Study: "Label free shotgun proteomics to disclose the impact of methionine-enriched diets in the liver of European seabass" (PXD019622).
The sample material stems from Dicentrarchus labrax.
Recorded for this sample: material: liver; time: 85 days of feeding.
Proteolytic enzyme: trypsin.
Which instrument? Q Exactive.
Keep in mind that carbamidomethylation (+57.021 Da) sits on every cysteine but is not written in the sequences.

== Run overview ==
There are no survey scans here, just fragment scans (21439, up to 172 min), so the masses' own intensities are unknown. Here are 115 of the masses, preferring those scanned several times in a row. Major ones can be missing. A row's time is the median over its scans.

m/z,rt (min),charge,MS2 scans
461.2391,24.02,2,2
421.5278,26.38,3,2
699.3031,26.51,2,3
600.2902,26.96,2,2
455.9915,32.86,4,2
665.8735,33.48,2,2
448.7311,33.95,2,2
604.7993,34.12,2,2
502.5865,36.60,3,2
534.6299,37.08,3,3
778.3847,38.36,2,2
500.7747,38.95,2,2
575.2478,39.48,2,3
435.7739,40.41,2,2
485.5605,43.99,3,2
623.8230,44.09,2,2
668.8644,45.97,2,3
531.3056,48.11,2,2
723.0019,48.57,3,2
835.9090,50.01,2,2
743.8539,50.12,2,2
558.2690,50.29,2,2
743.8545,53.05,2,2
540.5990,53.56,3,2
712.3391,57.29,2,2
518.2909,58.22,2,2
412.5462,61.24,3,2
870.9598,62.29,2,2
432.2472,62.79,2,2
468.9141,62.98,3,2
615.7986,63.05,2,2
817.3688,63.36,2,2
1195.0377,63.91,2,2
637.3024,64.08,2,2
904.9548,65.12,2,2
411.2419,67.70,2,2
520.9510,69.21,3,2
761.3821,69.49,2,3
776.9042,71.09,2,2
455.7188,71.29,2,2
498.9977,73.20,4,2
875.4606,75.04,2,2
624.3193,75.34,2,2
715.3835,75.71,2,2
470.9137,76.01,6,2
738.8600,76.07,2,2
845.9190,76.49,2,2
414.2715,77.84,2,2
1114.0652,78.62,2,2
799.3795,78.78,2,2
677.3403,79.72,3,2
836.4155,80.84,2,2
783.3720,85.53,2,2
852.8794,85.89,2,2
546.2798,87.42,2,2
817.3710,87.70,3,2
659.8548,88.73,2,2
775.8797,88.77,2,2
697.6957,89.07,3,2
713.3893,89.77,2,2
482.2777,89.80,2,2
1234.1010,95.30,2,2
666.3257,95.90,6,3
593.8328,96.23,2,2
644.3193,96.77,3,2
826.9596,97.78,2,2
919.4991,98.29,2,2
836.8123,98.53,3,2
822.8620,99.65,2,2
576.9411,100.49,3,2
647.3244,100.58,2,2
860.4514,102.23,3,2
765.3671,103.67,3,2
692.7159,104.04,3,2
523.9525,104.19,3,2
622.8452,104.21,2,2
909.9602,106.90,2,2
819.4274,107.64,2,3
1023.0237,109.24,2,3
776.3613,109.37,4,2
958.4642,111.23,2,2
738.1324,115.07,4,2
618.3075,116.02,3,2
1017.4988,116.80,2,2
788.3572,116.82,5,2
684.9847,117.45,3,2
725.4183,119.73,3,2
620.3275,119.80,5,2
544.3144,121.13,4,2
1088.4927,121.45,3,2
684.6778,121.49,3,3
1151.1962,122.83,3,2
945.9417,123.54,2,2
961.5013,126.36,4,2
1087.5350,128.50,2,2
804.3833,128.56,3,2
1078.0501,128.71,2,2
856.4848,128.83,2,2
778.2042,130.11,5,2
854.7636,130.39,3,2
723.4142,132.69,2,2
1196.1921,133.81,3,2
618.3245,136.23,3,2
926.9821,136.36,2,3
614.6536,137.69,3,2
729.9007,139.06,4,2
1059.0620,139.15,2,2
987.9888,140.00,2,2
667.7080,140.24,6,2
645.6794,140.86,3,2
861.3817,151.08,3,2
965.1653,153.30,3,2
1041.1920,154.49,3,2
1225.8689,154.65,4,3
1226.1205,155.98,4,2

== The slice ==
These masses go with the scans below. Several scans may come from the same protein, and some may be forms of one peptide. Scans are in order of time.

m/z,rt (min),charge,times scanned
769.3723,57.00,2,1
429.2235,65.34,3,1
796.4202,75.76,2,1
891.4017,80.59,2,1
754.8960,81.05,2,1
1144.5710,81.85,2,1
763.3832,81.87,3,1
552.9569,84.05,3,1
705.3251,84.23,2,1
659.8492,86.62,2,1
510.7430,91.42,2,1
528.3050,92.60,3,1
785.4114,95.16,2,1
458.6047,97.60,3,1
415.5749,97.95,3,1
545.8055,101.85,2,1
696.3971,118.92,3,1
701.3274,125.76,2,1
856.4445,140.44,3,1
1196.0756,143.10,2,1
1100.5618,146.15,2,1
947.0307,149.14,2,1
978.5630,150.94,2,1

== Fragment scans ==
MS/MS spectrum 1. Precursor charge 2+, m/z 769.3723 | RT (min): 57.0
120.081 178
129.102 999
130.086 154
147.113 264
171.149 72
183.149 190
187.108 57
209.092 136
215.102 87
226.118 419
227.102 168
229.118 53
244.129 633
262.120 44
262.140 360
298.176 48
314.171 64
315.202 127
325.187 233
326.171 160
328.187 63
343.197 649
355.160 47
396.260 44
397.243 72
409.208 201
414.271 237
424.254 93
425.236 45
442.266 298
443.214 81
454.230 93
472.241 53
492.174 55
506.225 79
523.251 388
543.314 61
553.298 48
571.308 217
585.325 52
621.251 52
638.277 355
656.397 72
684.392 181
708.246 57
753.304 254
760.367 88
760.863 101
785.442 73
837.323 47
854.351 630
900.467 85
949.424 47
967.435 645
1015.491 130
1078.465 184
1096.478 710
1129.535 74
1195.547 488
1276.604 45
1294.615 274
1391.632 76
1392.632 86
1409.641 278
Proposed peptide: KDVVELTDDNFDK - 0.99
From: Protein disulfide-isomerase A6 (pdia6, A0A8P4GEN7)
Explained peaks: 147.113 y_1 +K, 262.140 y_2 +D, 409.208 y_3 +F, 523.251 y_4 +N, 638.277 y_5 +D, 753.304 y_6 +D, 854.351 y_7 +T, 967.435 y_8 +L, 1096.478 y_9 +E, 1195.547 y_10 +V, 1294.615 y_11 +V, 1409.641 y_12 +D, 244.129 b_2 +KD, 343.197 b_3 +V, 442.266 b_4 +V, 571.308 b_5 +E, 684.392 b_6 +L, 785.442 b_7 +T, 900.467 b_8 +D, 1015.491 b_9 +D, 1129.535 b_10 +N, 1276.604 b_11 +F, 1391.632 b_12 +D, 129.102 y_1-H2O, 130.086 y_1-NH3, 506.225 y_4-NH3, 621.251 y_5-NH3, 837.323 y_7-NH3, 949.424 y_8-H2O, 1078.465 y_9-H2O, 226.118 b_2-H2O, 227.102 b_2-NH3, 325.187 b_3-H2O, 326.171 b_3-NH3, 424.254 b_4-H2O, 425.236 b_4-NH3, 553.298 b_5-H2O, 315.202 a_3, 414.271 a_4, 543.314 a_5, 656.397 a_6, 760.367 parent-H2O++, 760.863 parent-NH3++, 187.108 int DV-CO, 215.102 int DV, 229.118 int VE, 262.120 int NF, 314.171 int DVV, 328.187 int VVE, 443.214 int DVVE, 492.174 int DDNF, 120.081 imm. F, 1392.632 b_12 13C

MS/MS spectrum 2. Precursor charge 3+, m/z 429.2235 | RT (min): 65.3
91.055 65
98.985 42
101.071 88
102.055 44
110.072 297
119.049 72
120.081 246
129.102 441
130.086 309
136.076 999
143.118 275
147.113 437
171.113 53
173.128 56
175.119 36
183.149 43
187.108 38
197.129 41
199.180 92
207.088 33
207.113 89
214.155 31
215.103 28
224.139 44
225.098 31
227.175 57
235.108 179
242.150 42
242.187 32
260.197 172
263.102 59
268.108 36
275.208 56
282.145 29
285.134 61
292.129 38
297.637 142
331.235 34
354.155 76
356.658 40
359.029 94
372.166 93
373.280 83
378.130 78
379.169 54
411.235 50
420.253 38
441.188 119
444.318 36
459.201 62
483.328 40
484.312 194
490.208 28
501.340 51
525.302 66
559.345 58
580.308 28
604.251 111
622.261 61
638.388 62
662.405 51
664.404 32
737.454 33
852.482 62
Proposed peptide: SFHSYYQLLK - 0.99
From: Unconventional myosin-Id (A0A8C4ICI5)
Explained peaks: 147.113 y_1 +K, 260.197 y_2 +L, 373.280 y_3 +L, 501.340 y_4 +Q, 664.404 y_5 +Y, 235.108 b_2 +SF, 372.166 b_3 +H, 459.201 b_4 +S, 622.261 b_5 +Y, 129.102 y_1-H2O, 130.086 y_1-NH3, 242.187 y_2-H2O, 483.328 y_4-H2O, 484.312 y_4-NH3, 354.155 b_3-H2O, 441.188 b_4-H2O, 604.251 b_5-H2O, 207.113 a_2, 199.180 int LL-CO, 207.088 int HS-H2O, 214.155 int QL-CO, 225.098 int HS, 227.175 int LL, 242.150 int QL, 285.134 int FH, 292.129 int YQ, 101.071 imm. Q, 110.072 imm. H, 120.081 imm. F, 136.076 imm. Y

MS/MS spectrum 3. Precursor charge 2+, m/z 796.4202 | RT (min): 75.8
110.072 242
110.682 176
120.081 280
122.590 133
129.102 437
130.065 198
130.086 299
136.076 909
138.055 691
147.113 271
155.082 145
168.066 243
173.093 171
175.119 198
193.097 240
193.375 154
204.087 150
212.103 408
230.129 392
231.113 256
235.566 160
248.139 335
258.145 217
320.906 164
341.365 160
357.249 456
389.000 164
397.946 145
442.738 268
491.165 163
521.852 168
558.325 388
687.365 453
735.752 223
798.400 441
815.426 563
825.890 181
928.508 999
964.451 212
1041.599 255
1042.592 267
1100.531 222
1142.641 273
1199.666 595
Proposed peptide: ATGYGTLIQEGGSPIK - 0.99
From: Succinyl-CoA:3-ketoacid-coenzyme A transferase (oxct1a, A0A8C4H571)
Explained peaks: 147.113 y_1 +K, 357.249 y_3 +PI, 558.325 y_6 +GGS, 687.365 y_7 +E, 815.426 y_8 +Q, 928.508 y_9 +I, 1041.599 y_10 +L, 1142.641 y_11 +T, 1199.666 y_12 +G, 173.093 b_2 +AT, 129.102 y_1-H2O, 130.086 y_1-NH3, 798.400 y_8-NH3, 155.082 b_2-H2O, 212.103 b_3-H2O, 136.076 imm. Y

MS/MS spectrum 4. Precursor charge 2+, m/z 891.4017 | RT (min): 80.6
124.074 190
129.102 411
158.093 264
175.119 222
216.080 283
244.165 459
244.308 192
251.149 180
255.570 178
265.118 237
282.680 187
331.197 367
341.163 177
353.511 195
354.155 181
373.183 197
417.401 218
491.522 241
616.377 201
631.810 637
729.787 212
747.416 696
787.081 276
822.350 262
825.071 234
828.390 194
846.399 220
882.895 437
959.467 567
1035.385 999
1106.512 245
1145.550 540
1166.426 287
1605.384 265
Proposed peptide: CMLDRDEDMLITGGR - 0.90
From: Xanthine dehydrogenase/oxidase (A0A8C4EW54)
Explained peaks: 175.119 y_1 +R, 616.377 y_6, 747.416 y_7 +M, 1106.512 y_10 +DED, 631.810 y_11++ +R, 1035.385 b_8, 1166.426 b_9 +M, 158.093 y_1-NH3, 373.183 y_4-NH3, 882.895 parent-NH3++

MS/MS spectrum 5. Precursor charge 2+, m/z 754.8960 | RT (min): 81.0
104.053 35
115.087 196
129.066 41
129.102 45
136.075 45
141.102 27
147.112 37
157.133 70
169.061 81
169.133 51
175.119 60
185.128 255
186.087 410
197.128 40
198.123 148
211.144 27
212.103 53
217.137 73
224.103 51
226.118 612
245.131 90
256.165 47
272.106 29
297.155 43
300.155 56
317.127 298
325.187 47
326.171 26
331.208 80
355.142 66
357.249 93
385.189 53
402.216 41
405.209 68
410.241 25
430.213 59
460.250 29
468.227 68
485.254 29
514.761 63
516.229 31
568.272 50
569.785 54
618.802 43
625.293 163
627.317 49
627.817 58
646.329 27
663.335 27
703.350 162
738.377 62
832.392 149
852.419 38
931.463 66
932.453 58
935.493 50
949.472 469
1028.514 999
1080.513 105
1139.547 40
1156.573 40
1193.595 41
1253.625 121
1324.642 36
Proposed peptide: LAAPQPVEGWEGVR - 0.99
From: Carboxylesterase 2b (ces2b, A0A8P4GEB0)
Explained peaks: 175.119 y_1 +R, 331.208 y_3 +GV, 460.250 y_4 +E, 646.329 y_5 +W, 703.350 y_6 +G, 832.392 y_7 +E, 931.463 y_8 +V, 1028.514 y_9 +P, 514.761 y_9++, 1156.573 y_10 +Q, 1253.625 y_11 +P, 627.317 y_11++, 185.128 b_2 +LA, 256.165 b_3 +A, 1139.547 y_10-NH3, 569.785 y_10-H2O++, 618.802 y_11-NH3++, 157.133 a_2, 297.155 int APQ, 325.187 int QPV, 326.171 int PVE, 627.817 y_11++ 13C
Likely interfering peptide: GQMLMPNIGYGSNK/2 at m/z 755.36, with 147.112 y_1, 186.087 b_2, 317.127 b_3, 405.209 y_4, 430.213 b_4, 568.272 y_5, 625.293 y_6, 738.377 y_7, 852.419 y_8, 949.472 y_9, 1080.513 y_10, 1193.595 y_11, 1324.642 y_12

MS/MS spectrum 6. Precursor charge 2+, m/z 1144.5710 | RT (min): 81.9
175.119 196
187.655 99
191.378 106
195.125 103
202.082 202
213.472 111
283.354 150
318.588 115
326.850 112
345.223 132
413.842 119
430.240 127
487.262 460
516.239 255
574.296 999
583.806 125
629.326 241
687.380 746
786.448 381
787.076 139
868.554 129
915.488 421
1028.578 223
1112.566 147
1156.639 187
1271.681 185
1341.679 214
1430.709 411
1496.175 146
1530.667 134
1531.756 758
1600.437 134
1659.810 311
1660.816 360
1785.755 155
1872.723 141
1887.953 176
Proposed peptide: ISNSNLQTCNQLEVLSGPASR - 0.99
From: Alpha-mannosidase (A0A8C4GJ94)
Explained peaks: 175.119 y_1 +R, 430.240 y_4 +PAS, 487.262 y_5 +G, 574.296 y_6 +S, 687.380 y_7 +L, 786.448 y_8 +V, 915.488 y_9 +E, 1028.578 y_10 +L, 1156.639 y_11 +Q, 1430.709 y_13 +CN, 1531.756 y_14 +T, 1659.810 y_15 +Q, 516.239 b_5, 629.326 b_6 +L, 202.082 int SN, 1660.816 y_15 13C

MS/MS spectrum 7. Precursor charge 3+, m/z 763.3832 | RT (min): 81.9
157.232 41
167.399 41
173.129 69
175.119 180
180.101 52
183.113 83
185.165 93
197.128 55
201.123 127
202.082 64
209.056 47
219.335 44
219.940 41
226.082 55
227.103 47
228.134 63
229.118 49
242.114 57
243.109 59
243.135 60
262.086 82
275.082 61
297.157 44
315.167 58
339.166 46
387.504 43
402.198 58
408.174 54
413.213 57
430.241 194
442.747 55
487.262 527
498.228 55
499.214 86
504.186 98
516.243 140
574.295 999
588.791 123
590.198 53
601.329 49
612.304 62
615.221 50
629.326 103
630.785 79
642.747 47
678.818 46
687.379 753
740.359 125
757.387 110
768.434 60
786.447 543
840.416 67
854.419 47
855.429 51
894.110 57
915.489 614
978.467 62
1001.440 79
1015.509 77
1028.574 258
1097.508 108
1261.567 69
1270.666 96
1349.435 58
The same neutral mass as scan 6, at another charge and at about the same time. Shared peaks include that scan's y_1, y_4, y_5, y_6, y_7, y_8, y_9 and y_10.
Proposed peptide: ISNSNLQTCNQLEVLSGPASR - 0.99
From: Alpha-mannosidase (A0A8C4GJ94)
Explained peaks: 175.119 y_1 +R, 430.241 y_4 +PAS, 487.262 y_5 +G, 574.295 y_6 +S, 687.379 y_7 +L, 786.447 y_8 +V, 915.489 y_9 +E, 1028.574 y_10 +L, 1270.666 y_12 +NQ, 201.123 b_2 +IS, 315.167 b_3 +N, 402.198 b_4 +S, 516.243 b_5 +N, 629.326 b_6 +L, 757.387 b_7 +Q, 413.213 y_4-NH3, 768.434 y_8-H2O, 183.113 b_2-H2O, 297.157 b_3-H2O, 498.228 b_5-H2O, 499.214 b_5-NH3, 612.304 b_6-NH3, 740.359 b_7-NH3, 840.416 b_8-H2O, 1001.440 b_9-NH3, 173.129 a_2, 601.329 a_6, 202.082 int SN, 228.134 int NL, 229.118 int EV, 242.114 int SGP, 243.109 int NQ, 243.135 int LE, 262.086 int TC, 275.082 int CN, 504.186 int QTCN

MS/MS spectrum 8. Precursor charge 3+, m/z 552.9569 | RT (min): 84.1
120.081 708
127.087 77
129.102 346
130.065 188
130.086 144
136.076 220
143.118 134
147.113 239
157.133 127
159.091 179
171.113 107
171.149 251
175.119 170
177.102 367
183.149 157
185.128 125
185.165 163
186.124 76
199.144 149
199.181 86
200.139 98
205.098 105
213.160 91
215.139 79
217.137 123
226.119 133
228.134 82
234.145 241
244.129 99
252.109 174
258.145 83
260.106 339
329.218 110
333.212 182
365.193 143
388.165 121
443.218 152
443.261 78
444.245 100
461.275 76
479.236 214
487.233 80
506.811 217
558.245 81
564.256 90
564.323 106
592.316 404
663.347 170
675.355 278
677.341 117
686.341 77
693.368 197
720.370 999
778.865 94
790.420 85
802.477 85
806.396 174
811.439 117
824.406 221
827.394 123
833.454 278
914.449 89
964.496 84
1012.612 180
Proposed peptide: GGHINLTMLGAMQVSK - 0.99
From: Succinyl-CoA:3-ketoacid-coenzyme A transferase (oxct1a, A0A8C4H571)
Explained peaks: 147.113 y_1 +K, 234.145 y_2 +S, 333.212 y_3 +V, 461.275 y_4 +Q, 663.347 y_6 +AM, 720.370 y_7 +G, 833.454 y_8 +L, 964.496 y_9 +M, 252.109 b_3 +GGH, 365.193 b_4 +I, 479.236 b_5 +N, 592.316 b_6 +L, 693.368 b_7 +T, 824.406 b_8 +M, 129.102 y_1-H2O, 130.086 y_1-NH3, 443.261 y_4-H2O, 444.245 y_4-NH3, 675.355 b_7-H2O, 806.396 b_8-H2O, 564.323 a_6, 260.106 int GAM, 388.165 int GAMQ

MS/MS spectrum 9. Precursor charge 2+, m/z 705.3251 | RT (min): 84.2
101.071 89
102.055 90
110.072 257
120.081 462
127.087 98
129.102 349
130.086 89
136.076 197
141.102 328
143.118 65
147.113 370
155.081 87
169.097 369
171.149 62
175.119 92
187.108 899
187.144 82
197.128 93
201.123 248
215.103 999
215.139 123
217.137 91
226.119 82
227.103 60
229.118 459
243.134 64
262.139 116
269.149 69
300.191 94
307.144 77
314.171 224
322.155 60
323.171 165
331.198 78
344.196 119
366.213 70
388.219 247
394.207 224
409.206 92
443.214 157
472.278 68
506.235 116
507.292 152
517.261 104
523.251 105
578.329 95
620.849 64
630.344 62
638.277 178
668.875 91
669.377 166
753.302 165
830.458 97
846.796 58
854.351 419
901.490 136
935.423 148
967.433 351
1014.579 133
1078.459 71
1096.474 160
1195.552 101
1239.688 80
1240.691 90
Against scan 1, the neutral mass is about 128.09 Da lighter. The peaks in common include scan 1's y_3, y_4, y_5, y_6, y_7, y_8, y_9 and y_10. Moved by the same mass: that scan's b_3 to 215.103 (b_2 here), b_4 to 314.171 (b_3 here), b_5 to 443.214 (b_4 here).
Proposed peptide: DVVELTDDNFDK - 0.99
From: Protein disulfide-isomerase A6 (pdia6, A0A8P4GEN7)
Explained peaks: 147.113 y_1 +K, 262.139 y_2 +D, 409.206 y_3 +F, 523.251 y_4 +N, 638.277 y_5 +D, 753.302 y_6 +D, 854.351 y_7 +T, 967.433 y_8 +L, 1096.474 y_9 +E, 1195.552 y_10 +V, 215.103 b_2 +DV, 314.171 b_3 +V, 443.214 b_4 +E, 129.102 y_1-H2O, 130.086 y_1-NH3, 1078.459 y_9-H2O, 187.108 a_2, 187.144 int LT-CO, 197.128 int LT-H2O, 201.123 int VE-CO, 215.139 int LT, 229.118 int VE, 243.134 int EL, 102.055 imm. E, 120.081 imm. F

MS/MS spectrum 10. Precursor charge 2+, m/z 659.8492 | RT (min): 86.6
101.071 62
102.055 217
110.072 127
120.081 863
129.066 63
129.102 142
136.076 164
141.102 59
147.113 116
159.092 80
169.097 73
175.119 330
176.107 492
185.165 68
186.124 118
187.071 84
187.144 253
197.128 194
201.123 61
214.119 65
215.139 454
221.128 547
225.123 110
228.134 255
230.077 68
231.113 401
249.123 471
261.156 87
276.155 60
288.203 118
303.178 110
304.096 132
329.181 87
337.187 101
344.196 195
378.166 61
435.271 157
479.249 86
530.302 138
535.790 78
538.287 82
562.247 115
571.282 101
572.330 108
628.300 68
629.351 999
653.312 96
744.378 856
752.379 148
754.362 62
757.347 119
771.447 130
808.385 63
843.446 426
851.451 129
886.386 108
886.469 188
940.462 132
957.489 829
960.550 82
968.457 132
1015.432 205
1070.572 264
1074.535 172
Proposed peptide: FTINVDGHFLR - 0.99
From: Carboxylesterase 2b (ces2b, A0A8P4GEB0)
Explained peaks: 175.119 y_1 +R, 288.203 y_2 +L, 435.271 y_3 +F, 572.330 y_4 +H, 629.351 y_5 +G, 744.378 y_6 +D, 843.446 y_7 +V, 957.489 y_8 +N, 479.249 y_8++, 1070.572 y_9 +I, 535.790 y_9++, 249.123 b_2 +FT, 940.462 y_8-NH3, 231.113 b_2-H2O, 344.196 b_3-H2O, 221.128 a_2, 186.124 int NV-CO, 187.144 int TI-CO, 197.128 int TI-H2O, 214.119 int NV, 215.139 int TI, 228.134 int IN, 329.181 int TIN, 110.072 imm. H, 120.081 imm. F
Likely interfering peptide: LRGEDGEEELVVDYVEK/3 at m/z 660.33, with 147.113 y_1, 276.155 y_2, 538.287 y_4, 571.282 b_5, 628.300 b_6, 653.312 y_5, 752.379 y_6, 757.347 b_7, 851.451 y_7, 886.386 b_8, 1015.432 b_9

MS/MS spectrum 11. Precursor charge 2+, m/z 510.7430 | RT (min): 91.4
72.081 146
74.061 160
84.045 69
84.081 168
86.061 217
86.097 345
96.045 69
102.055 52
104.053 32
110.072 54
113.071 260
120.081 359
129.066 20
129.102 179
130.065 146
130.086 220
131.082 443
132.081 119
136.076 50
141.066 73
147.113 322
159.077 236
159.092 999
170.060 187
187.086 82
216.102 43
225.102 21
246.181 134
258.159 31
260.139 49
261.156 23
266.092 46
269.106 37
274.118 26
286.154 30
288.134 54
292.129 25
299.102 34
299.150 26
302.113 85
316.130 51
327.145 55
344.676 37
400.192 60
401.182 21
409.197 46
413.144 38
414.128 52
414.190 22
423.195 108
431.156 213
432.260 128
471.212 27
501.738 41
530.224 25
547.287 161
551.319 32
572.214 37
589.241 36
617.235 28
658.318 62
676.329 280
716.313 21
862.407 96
Proposed peptide: GTWEDWVK - 0.99
From: Xanthine dehydrogenase/oxidase (A0A8C4EW54)
Explained peaks: 147.113 y_1 +K, 246.181 y_2 +V, 432.260 y_3 +W, 547.287 y_4 +D, 676.329 y_5 +E, 862.407 y_6 +W, 159.077 b_2 +GT, 129.102 y_1-H2O, 130.086 y_1-NH3, 658.318 y_5-H2O, 423.195 y_6-NH3++, 141.066 b_2-H2O, 327.145 b_3-H2O, 131.082 a_2, 501.738 parent-H2O++, 258.159 int WV-CO, 260.139 int TW-CO, 274.118 int DW-CO, 286.154 int WV, 288.134 int TW, 302.113 int DW, 316.130 int WE, 401.182 int DWV, 413.144 int WED-H2O, 431.156 int WED, 530.224 int EDWV, 617.235 int WEDW, 72.081 imm. V, 74.061 imm. T, 84.045 imm. E-H2O, 84.081 imm. K-NH3, 102.055 imm. E, 159.092 imm. W

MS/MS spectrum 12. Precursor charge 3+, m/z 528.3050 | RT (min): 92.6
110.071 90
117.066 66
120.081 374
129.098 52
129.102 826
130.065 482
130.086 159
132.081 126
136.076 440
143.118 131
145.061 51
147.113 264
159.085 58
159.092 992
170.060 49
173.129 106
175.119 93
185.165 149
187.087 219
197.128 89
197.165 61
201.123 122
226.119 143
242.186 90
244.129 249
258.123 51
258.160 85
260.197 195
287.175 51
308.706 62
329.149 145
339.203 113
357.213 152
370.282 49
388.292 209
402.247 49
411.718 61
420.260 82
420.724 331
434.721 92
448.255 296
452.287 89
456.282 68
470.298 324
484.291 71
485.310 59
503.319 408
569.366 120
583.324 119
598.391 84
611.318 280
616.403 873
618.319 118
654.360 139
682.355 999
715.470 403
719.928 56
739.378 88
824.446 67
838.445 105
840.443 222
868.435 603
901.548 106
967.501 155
Proposed peptide: no confident match

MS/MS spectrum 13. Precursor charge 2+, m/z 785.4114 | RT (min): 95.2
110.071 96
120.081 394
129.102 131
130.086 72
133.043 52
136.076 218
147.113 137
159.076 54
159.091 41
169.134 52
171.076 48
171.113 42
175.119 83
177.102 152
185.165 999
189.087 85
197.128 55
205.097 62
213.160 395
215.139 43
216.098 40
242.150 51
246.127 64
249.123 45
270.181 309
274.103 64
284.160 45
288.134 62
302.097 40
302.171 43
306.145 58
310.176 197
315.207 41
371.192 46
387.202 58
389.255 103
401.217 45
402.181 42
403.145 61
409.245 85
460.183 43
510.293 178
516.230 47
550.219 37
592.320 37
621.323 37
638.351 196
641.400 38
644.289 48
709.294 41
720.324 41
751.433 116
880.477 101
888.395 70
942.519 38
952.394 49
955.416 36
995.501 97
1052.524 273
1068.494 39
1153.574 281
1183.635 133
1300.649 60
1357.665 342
Proposed peptide: VIGFTGDEIQTVYK - 0.99
From: Unconventional myosin-Id (A0A8C4ICI5)
Explained peaks: 147.113 y_1 +K, 310.176 y_2 +Y, 409.245 y_3 +V, 510.293 y_4 +T, 638.351 y_5 +Q, 751.433 y_6 +I, 880.477 y_7 +E, 995.501 y_8 +D, 1052.524 y_9 +G, 1153.574 y_10 +T, 1300.649 y_11 +F, 1357.665 y_12 +G, 213.160 b_2 +VI, 270.181 b_3 +G, 129.102 y_1-H2O, 130.086 y_1-NH3, 621.323 y_5-NH3, 185.165 a_2, 159.076 int TG, 171.113 int IG, 177.102 int GF-CO, 205.097 int GF, 242.150 int IQ, 249.123 int FT, 274.103 int TGD, 288.134 int GFT-H2O, 302.097 int GDE, 306.145 int GFT, 371.192 int EIQ, 403.145 int TGDE, 120.081 imm. F, 136.076 imm. Y

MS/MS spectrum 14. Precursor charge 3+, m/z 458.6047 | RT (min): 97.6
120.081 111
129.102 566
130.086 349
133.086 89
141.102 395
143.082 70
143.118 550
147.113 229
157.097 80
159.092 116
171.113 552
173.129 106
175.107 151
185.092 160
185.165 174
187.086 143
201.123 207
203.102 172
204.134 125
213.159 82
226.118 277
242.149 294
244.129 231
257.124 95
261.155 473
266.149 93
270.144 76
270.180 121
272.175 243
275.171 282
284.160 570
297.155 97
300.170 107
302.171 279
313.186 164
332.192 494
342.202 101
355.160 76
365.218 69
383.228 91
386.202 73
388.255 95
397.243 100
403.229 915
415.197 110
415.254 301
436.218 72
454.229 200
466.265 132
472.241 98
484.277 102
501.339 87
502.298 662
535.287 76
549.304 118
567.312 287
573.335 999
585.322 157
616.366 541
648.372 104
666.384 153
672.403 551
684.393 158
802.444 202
Proposed peptide: TTVLSTVVAVAANK - 0.99
From: Xanthine dehydrogenase/oxidase (A0A8C4EW54)
Explained peaks: 147.113 y_1 +K, 261.155 y_2 +N, 332.192 y_3 +A, 403.229 y_4 +A, 502.298 y_5 +V, 573.335 y_6 +A, 672.403 y_7 +V, 203.102 b_2 +TT, 302.171 b_3 +V, 415.254 b_4 +L, 129.102 y_1-H2O, 130.086 y_1-NH3, 244.129 y_2-NH3, 386.202 y_4-NH3, 185.092 b_2-H2O, 284.160 b_3-H2O, 397.243 b_4-H2O, 484.277 b_5-H2O, 585.322 b_6-H2O, 684.393 b_7-H2O, 175.107 a_2, 143.082 int AA, 143.118 int VA-CO, 171.113 int VA, 173.129 int TV-CO, 185.165 int VL-CO, 201.123 int TV, 213.159 int VL, 242.149 int AVA, 257.124 int AAN, 270.180 int VVA, 313.186 int AVAA

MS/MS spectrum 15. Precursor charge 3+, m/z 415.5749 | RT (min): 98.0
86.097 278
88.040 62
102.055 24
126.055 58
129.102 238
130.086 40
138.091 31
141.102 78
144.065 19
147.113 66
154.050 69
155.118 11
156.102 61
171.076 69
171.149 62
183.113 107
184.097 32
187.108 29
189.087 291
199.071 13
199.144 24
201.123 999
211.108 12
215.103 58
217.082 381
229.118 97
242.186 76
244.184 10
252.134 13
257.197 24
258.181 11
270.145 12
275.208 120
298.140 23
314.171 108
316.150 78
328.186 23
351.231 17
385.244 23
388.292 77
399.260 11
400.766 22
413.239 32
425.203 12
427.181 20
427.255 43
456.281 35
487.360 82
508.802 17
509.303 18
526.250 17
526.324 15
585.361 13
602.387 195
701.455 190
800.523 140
Proposed peptide: DLSEVVDVLKK - 0.99
From: EGF-like domain-containing protein (LOC127374539, A0A8C4H5Z3)
Explained peaks: 147.113 y_1 +K, 275.208 y_2 +K, 388.292 y_3 +L, 487.360 y_4 +V, 244.184 y_4++, 602.387 y_5 +D, 701.455 y_6 +V, 351.231 y_6++, 800.523 y_7 +V, 400.766 y_7++, 508.802 y_9++ +SE, 229.118 b_2 +DL, 316.150 b_3 +S, 129.102 y_1-H2O, 130.086 y_1-NH3, 257.197 y_2-H2O, 258.181 y_2-NH3, 585.361 y_5-NH3, 456.281 y_8-H2O++, 211.108 b_2-H2O, 298.140 b_3-H2O, 427.181 b_4-H2O, 526.250 b_5-H2O, 88.040 a_1, 201.123 a_2, 171.149 int VV-CO, 187.108 int VD-CO, 189.087 int SE-CO, 199.071 int SE-H2O, 199.144 int VV, 215.103 int VD, 217.082 int SE, 242.186 int LK, 314.171 int VVD, 328.186 int EVV, 413.239 int VVDV, 427.255 int VDVL, 86.097 imm. L/I, 102.055 imm. E, 509.303 y_9++ 13C

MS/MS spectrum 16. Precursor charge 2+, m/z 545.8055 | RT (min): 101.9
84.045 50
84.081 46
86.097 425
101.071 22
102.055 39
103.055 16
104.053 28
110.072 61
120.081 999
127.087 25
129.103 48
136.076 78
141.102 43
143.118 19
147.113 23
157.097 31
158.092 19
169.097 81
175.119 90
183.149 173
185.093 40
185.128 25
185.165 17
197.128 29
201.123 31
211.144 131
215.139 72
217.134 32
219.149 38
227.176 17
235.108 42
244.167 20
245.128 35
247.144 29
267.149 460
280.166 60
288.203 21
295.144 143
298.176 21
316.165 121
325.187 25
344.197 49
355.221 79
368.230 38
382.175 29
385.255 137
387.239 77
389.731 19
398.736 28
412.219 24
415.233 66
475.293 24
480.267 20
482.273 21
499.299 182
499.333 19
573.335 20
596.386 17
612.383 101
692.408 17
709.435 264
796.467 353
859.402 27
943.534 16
Proposed peptide: FFSPLNPLR - 0.99
From: Heterogeneous nuclear ribonucleoprotein H3 (2H9) (A0A8C4ELJ3)
Explained peaks: 175.119 y_1 +R, 288.203 y_2 +L, 385.255 y_3 +P, 499.299 y_4 +N, 612.383 y_5 +L, 709.435 y_6 +P, 355.221 y_6++, 796.467 y_7 +S, 398.736 y_7++, 943.534 y_8 +F, 295.144 b_2 +FF, 382.175 b_3 +S, 158.092 y_1-NH3, 368.230 y_3-NH3, 482.273 y_4-NH3, 692.408 y_6-NH3, 389.731 y_7-H2O++, 267.149 a_2, 157.097 int SP-CO, 183.149 int PL-CO, 185.093 int SP, 211.144 int PL, 235.108 int FS, 280.166 int SPL-H2O, 298.176 int SPL, 325.187 int PLN, 412.219 int SPLN, 86.097 imm. L/I, 120.081 imm. F

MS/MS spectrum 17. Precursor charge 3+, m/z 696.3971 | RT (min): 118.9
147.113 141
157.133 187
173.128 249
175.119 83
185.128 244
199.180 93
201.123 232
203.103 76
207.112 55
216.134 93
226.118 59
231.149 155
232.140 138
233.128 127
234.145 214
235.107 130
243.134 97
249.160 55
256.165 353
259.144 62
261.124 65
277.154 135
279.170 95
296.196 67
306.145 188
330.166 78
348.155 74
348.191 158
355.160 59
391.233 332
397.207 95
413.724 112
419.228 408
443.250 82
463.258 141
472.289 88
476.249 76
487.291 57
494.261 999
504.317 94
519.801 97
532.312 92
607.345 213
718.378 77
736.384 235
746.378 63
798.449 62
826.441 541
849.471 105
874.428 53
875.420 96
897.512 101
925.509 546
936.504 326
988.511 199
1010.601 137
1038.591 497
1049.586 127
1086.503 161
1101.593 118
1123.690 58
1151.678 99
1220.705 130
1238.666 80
Proposed peptide: TTLRPQEVLLSIEIPYSK - 0.99
From: Xanthine dehydrogenase/oxidase (A0A8C4EW54)
Explained peaks: 147.113 y_1 +K, 234.145 y_2 +S, 397.207 y_3 +Y, 494.261 y_4 +P, 607.345 y_5 +I, 736.384 y_6 +E, 849.471 y_7 +I, 936.504 y_8 +S, 1049.586 y_9 +L, 203.103 b_2 +TT, 472.289 b_4 +LR, 826.441 b_7 +PQE, 413.724 b_7++, 925.509 b_8 +V, 463.258 b_8++, 1038.591 b_9 +L, 519.801 b_9++, 1151.678 b_10 +L, 216.134 y_2-H2O, 476.249 y_4-H2O, 718.378 y_6-H2O, 1220.705 b_11-H2O, 798.449 a_7, 897.512 a_8, 1010.601 a_9, 1123.690 a_10, 173.128 int LS-CO, 201.123 int LS, 226.118 int PQ, 233.128 int PY-CO, 243.134 int IE, 261.124 int PY, 330.166 int SIE, 348.155 int PYS, 355.160 int PQE, 443.250 int LSIE

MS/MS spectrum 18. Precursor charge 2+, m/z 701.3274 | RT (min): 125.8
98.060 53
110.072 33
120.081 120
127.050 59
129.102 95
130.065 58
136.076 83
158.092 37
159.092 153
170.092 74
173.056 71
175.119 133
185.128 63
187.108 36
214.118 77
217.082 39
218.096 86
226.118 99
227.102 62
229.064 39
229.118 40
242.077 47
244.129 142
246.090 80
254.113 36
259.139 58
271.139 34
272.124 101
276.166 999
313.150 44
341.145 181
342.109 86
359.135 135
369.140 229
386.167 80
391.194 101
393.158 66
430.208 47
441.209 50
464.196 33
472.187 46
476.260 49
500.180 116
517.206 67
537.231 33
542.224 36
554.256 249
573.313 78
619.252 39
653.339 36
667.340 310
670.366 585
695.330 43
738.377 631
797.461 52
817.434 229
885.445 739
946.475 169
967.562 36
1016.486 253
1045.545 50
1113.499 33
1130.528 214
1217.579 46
Proposed peptide: N(deam)GVNMFAIYDTR - 0.95
From: C1q domain-containing protein (LOC127368400, A0A8P4KRU9)
Explained peaks: 175.119 y_1 +R, 276.166 y_2 +T, 391.194 y_3 +D, 554.256 y_4 +Y, 667.340 y_5 +I, 738.377 y_6 +A, 885.445 y_7 +F, 1016.486 y_8 +M, 1130.528 y_9 +N, 173.056 b_2 +N(deam)G, 272.124 b_3 +V, 386.167 b_4 +N, 517.206 b_5 +M, 158.092 y_1-NH3, 259.139 y_2-NH3, 537.231 y_4-NH3, 1113.499 y_9-NH3, 254.113 b_3-H2O, 369.140 b_4-NH3, 500.180 b_5-NH3, 244.129 a_3, 185.128 int AI, 214.118 int VN, 217.082 int DT, 218.096 int NM-CO, 246.090 int NM, 271.139 int GVN, 393.158 int NMF, 464.196 int NMFA, 120.081 imm. F, 136.076 imm. Y

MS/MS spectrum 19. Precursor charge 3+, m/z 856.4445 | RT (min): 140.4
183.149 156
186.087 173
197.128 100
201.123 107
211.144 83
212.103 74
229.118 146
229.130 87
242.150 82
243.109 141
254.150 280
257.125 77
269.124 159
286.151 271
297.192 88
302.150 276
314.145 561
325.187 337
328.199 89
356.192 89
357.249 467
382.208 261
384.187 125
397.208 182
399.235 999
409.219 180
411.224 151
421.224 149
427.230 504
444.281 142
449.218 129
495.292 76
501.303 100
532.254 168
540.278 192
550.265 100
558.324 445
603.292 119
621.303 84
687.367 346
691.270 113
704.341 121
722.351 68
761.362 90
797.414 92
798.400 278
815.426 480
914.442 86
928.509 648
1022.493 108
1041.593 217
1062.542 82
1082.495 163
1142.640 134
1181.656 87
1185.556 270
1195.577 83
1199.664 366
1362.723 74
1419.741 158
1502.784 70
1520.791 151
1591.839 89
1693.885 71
Relative to scan 3, this peptide measures about 975.49 Da heavier. Recurring here: that scan's y_3, y_6, y_7, y_8, y_9, y_10, y_11 and y_12.
Proposed peptide: AGGAGIPGFFTATGYGTLIQEGGSPIK - 0.99
From: Succinyl-CoA:3-ketoacid-coenzyme A transferase (oxct1a, A0A8C4H571)
Explained peaks: 357.249 y_3 +PIK, 444.281 y_4 +S, 501.303 y_5 +G, 558.324 y_6 +G, 687.367 y_7 +E, 815.426 y_8 +Q, 928.509 y_9 +I, 1041.593 y_10 +L, 1142.640 y_11 +T, 1199.664 y_12 +G, 1362.723 y_13 +Y, 1419.741 y_14 +G, 1520.791 y_15 +T, 1591.839 y_16 +A, 186.087 b_3 +AGG, 257.125 b_4 +A, 314.145 b_5 +G, 427.230 b_6 +I, 242.150 y_5-H2O++, 797.414 y_8-H2O, 798.400 y_8-NH3, 1181.656 y_12-H2O, 1502.784 y_15-H2O, 1062.542 y_21-NH3++, 409.219 b_6-H2O, 229.130 a_4, 286.151 a_5, 399.235 a_6, 183.149 int IP-CO, 211.144 int IP, 243.109 int GGAG, 302.150 int PGF, 325.187 int GIPG, 449.218 int PGFF, 550.265 int PGFFT, 621.303 int PGFFTA

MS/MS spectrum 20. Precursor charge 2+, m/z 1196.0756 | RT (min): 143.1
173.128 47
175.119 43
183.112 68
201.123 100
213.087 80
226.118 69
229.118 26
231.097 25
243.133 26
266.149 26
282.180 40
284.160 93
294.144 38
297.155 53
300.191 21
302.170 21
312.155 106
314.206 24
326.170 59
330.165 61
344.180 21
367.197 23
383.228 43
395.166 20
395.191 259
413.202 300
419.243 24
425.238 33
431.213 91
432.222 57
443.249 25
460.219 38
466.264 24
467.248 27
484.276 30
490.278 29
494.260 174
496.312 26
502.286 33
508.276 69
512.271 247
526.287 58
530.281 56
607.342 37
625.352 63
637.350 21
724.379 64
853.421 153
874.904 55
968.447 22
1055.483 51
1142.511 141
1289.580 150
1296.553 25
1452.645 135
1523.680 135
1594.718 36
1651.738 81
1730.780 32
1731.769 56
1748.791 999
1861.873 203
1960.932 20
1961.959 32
Proposed peptide: ETVTVLPGAAYFSSDESFAMIR - 0.99
From: Succinyl-CoA:3-ketoacid-coenzyme A transferase (oxct1a, A0A8C4H571)
Explained peaks: 175.119 y_1 +R, 419.243 y_3 +MI, 490.278 y_4 +A, 637.350 y_5 +F, 724.379 y_6 +S, 853.421 y_7 +E, 968.447 y_8 +D, 1055.483 y_9 +S, 1142.511 y_10 +S, 1289.580 y_11 +F, 1452.645 y_12 +Y, 1523.680 y_13 +A, 1594.718 y_14 +A, 1651.738 y_15 +G, 1748.791 y_16 +P, 874.904 y_16++, 1861.873 y_17 +L, 1960.932 y_18 +V, 231.097 b_2 +ET, 330.165 b_3 +V, 431.213 b_4 +T, 530.281 b_5 +V, 1730.780 y_16-H2O, 1731.769 y_16-NH3, 213.087 b_2-H2O, 312.155 b_3-H2O, 413.202 b_4-H2O, 512.271 b_5-H2O, 625.352 b_6-H2O, 302.170 a_3, 502.286 a_5, 173.128 int TV-CO, 183.112 int TV-H2O, 201.123 int TV, 226.118 int PGA, 282.180 int VTV-H2O, 297.155 int PGAA, 300.191 int VTV, 314.206 int TVL, 460.219 int PGAAY

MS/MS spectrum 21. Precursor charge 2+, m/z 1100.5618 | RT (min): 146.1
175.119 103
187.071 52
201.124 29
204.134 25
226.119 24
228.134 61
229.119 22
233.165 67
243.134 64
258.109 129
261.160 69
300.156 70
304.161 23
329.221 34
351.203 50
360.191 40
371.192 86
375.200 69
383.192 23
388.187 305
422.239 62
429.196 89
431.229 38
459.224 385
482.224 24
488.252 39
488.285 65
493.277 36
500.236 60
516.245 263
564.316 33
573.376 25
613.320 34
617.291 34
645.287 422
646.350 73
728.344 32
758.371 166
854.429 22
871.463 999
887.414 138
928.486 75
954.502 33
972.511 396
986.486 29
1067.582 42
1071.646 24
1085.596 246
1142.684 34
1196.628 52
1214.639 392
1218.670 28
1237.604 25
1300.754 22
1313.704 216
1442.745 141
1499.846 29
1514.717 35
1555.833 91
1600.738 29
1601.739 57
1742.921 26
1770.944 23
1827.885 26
Proposed peptide: (pyro)-QYLAGELEVELTPQGTLAER - 0.99
From: Succinyl-CoA:3-ketoacid-coenzyme A transferase (oxct1a, A0A8C4H571)
Explained peaks: 175.119 y_1 +R, 304.161 y_2 +E, 375.200 y_3 +A, 488.285 y_4 +L, 646.350 y_6 +GT, 871.463 y_8 +PQ, 972.511 y_9 +T, 1085.596 y_10 +L, 1214.639 y_11 +E, 1313.704 y_12 +V, 1442.745 y_13 +E, 1555.833 y_14 +L, 388.187 b_3 +(pyro)-QYL, 459.224 b_4 +A, 516.245 b_5 +G, 645.287 b_6 +E, 758.371 b_7 +L, 887.414 b_8 +E, 986.486 b_9 +V, 854.429 y_8-NH3, 954.502 y_9-H2O, 1067.582 y_10-H2O, 1196.628 y_11-H2O, 360.191 a_3, 431.229 a_4, 488.252 a_5, 617.291 a_6, 187.071 int GE, 201.124 int EV-CO, 226.119 int PQ, 229.119 int EV, 243.134 int EL, 258.109 int AGE, 300.156 int GEL, 371.192 int LAGE, 429.196 int GELE

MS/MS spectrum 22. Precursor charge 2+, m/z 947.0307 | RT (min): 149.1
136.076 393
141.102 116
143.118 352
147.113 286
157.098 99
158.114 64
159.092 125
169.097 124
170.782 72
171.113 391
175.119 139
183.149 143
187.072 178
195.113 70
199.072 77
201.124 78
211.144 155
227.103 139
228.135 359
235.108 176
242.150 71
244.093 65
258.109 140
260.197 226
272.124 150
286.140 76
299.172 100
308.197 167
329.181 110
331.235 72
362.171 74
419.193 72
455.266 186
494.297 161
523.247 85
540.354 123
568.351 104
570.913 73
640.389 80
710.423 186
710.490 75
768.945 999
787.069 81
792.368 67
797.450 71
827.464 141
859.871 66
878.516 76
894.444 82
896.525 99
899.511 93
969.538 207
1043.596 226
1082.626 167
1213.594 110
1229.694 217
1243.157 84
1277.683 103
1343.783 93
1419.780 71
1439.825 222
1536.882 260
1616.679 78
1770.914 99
Proposed peptide: AVGEPPLFLAASVFYAIK - 0.99
From: Xanthine dehydrogenase/oxidase (A0A8C4EW54)
Explained peaks: 147.113 y_1 +K, 260.197 y_2 +I, 331.235 y_3 +A, 494.297 y_4 +Y, 827.464 y_7 +SVF, 969.538 y_9 +AA, 1082.626 y_10 +L, 1229.694 y_11 +F, 1439.825 y_13 +PL, 1536.882 y_14 +P, 768.945 y_14++, 171.113 b_2 +AV, 228.135 b_3 +G, 143.118 a_2, 157.098 int VG, 183.149 int PL-CO, 187.072 int GE, 195.113 int PP, 211.144 int PL, 227.103 int EP, 235.108 int YA, 286.140 int VGE, 308.197 int PPL, 329.181 int AASV, 455.266 int PPLF, 568.351 int PPLFL, 136.076 imm. Y

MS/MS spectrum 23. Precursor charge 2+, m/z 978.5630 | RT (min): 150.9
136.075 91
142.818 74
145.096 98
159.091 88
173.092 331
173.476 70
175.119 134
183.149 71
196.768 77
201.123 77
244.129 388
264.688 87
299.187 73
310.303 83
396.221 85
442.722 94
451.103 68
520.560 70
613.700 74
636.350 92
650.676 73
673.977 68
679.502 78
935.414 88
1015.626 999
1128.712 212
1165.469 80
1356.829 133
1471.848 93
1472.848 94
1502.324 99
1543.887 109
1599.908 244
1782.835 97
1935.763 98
Proposed peptide: TAAIGADDLLPILSFVALR - 0.90
From: VPS9 domain containing 1 (A0A8C4HD78)
Explained peaks: 175.119 y_1 +R, 1015.626 y_9, 1128.712 y_10 +L, 1356.829 y_12 +DL, 1471.848 y_13 +D, 1599.908 y_15 +GA, 173.092 b_2 +TA, 244.129 b_3 +A, 396.221 b_5-H2O, 145.096 a_2, 201.123 int LS, 1472.848 y_13 13C

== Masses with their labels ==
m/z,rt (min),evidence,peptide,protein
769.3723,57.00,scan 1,KDVVELTDDNFDK,pdia6
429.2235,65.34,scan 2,SFHSYYQLLK,Unconventional myosin-Id (A0A8C4ICI5)
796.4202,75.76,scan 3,ATGYGTLIQEGGSPIK,oxct1a
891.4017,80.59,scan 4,CMLDRDEDMLITGGR,Xanthine dehydrogenase/oxidase (A0A8C4EW54)
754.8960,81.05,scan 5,LAAPQPVEGWEGVR,ces2b
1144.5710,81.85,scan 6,ISNSNLQTCNQLEVLSGPASR,Alpha-mannosidase (A0A8C4GJ94)
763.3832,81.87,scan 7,ISNSNLQTCNQLEVLSGPASR,Alpha-mannosidase (A0A8C4GJ94)
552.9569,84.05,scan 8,GGHINLTMLGAMQVSK,oxct1a
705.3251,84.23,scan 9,DVVELTDDNFDK,pdia6
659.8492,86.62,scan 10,FTINVDGHFLR,ces2b
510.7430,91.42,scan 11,GTWEDWVK,Xanthine dehydrogenase/oxidase (A0A8C4EW54)
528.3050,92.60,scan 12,unknown,-
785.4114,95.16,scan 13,VIGFTGDEIQTVYK,Unconventional myosin-Id (A0A8C4ICI5)
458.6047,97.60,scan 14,TTVLSTVVAVAANK,Xanthine dehydrogenase/oxidase (A0A8C4EW54)
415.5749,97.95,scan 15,DLSEVVDVLKK,EGF-like domain-containing protein (A0A8C4H5Z3)
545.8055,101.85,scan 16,FFSPLNPLR,Heterogeneous nuclear ribonucleoprotein H3 (2H9) (A0A8C4ELJ3)
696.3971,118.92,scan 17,TTLRPQEVLLSIEIPYSK,Xanthine dehydrogenase/oxidase (A0A8C4EW54)
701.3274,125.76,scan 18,N(deam)GVNMFAIYDTR,C1q domain-containing protein (A0A8P4KRU9)
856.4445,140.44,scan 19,AGGAGIPGFFTATGYGTLIQEGGSPIK,oxct1a
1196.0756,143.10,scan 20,ETVTVLPGAAYFSSDESFAMIR,oxct1a
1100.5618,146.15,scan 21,(pyro)-QYLAGELEVELTPQGTLAER,oxct1a
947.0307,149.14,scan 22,AVGEPPLFLAASVFYAIK,Xanthine dehydrogenase/oxidase (A0A8C4EW54)
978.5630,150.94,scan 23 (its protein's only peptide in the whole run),TAAIGADDLLPILSFVALR,VPS9 domain containing 1 (A0A8C4HD78) (rests on one peptide)

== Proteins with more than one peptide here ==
- Scans 1 and 9: 2 peptides of Protein disulfide-isomerase A6 (pdia6, A0A8P4GEN7). These scans cover residues 169-181 of its 450 residues.
- Scans 2 and 13: 2 peptides of Unconventional myosin-Id (A0A8C4ICI5). These scans cover residues 200-209 and 256-269 of its 979 residues.
- Scans 3, 8, 19, 20 and 21: 5 peptides of Succinyl-CoA:3-ketoacid-coenzyme A transferase (oxct1a, A0A8C4H571). These scans cover residues 137-156, 159-185 and 381-418 of its 530 residues.
- Scans 4, 11, 14, 17 and 22: 5 peptides of Xanthine dehydrogenase/oxidase (A0A8C4EW54). These scans cover residues 380-397, 789-802, 809-823, 1095-1102 and 1242-1259 of its 1313 residues.
- Scans 5 and 10: 2 peptides of Carboxylesterase 2b (ces2b, A0A8P4GEB0). These scans cover residues 69-82 and 307-317 of its 1088 residues.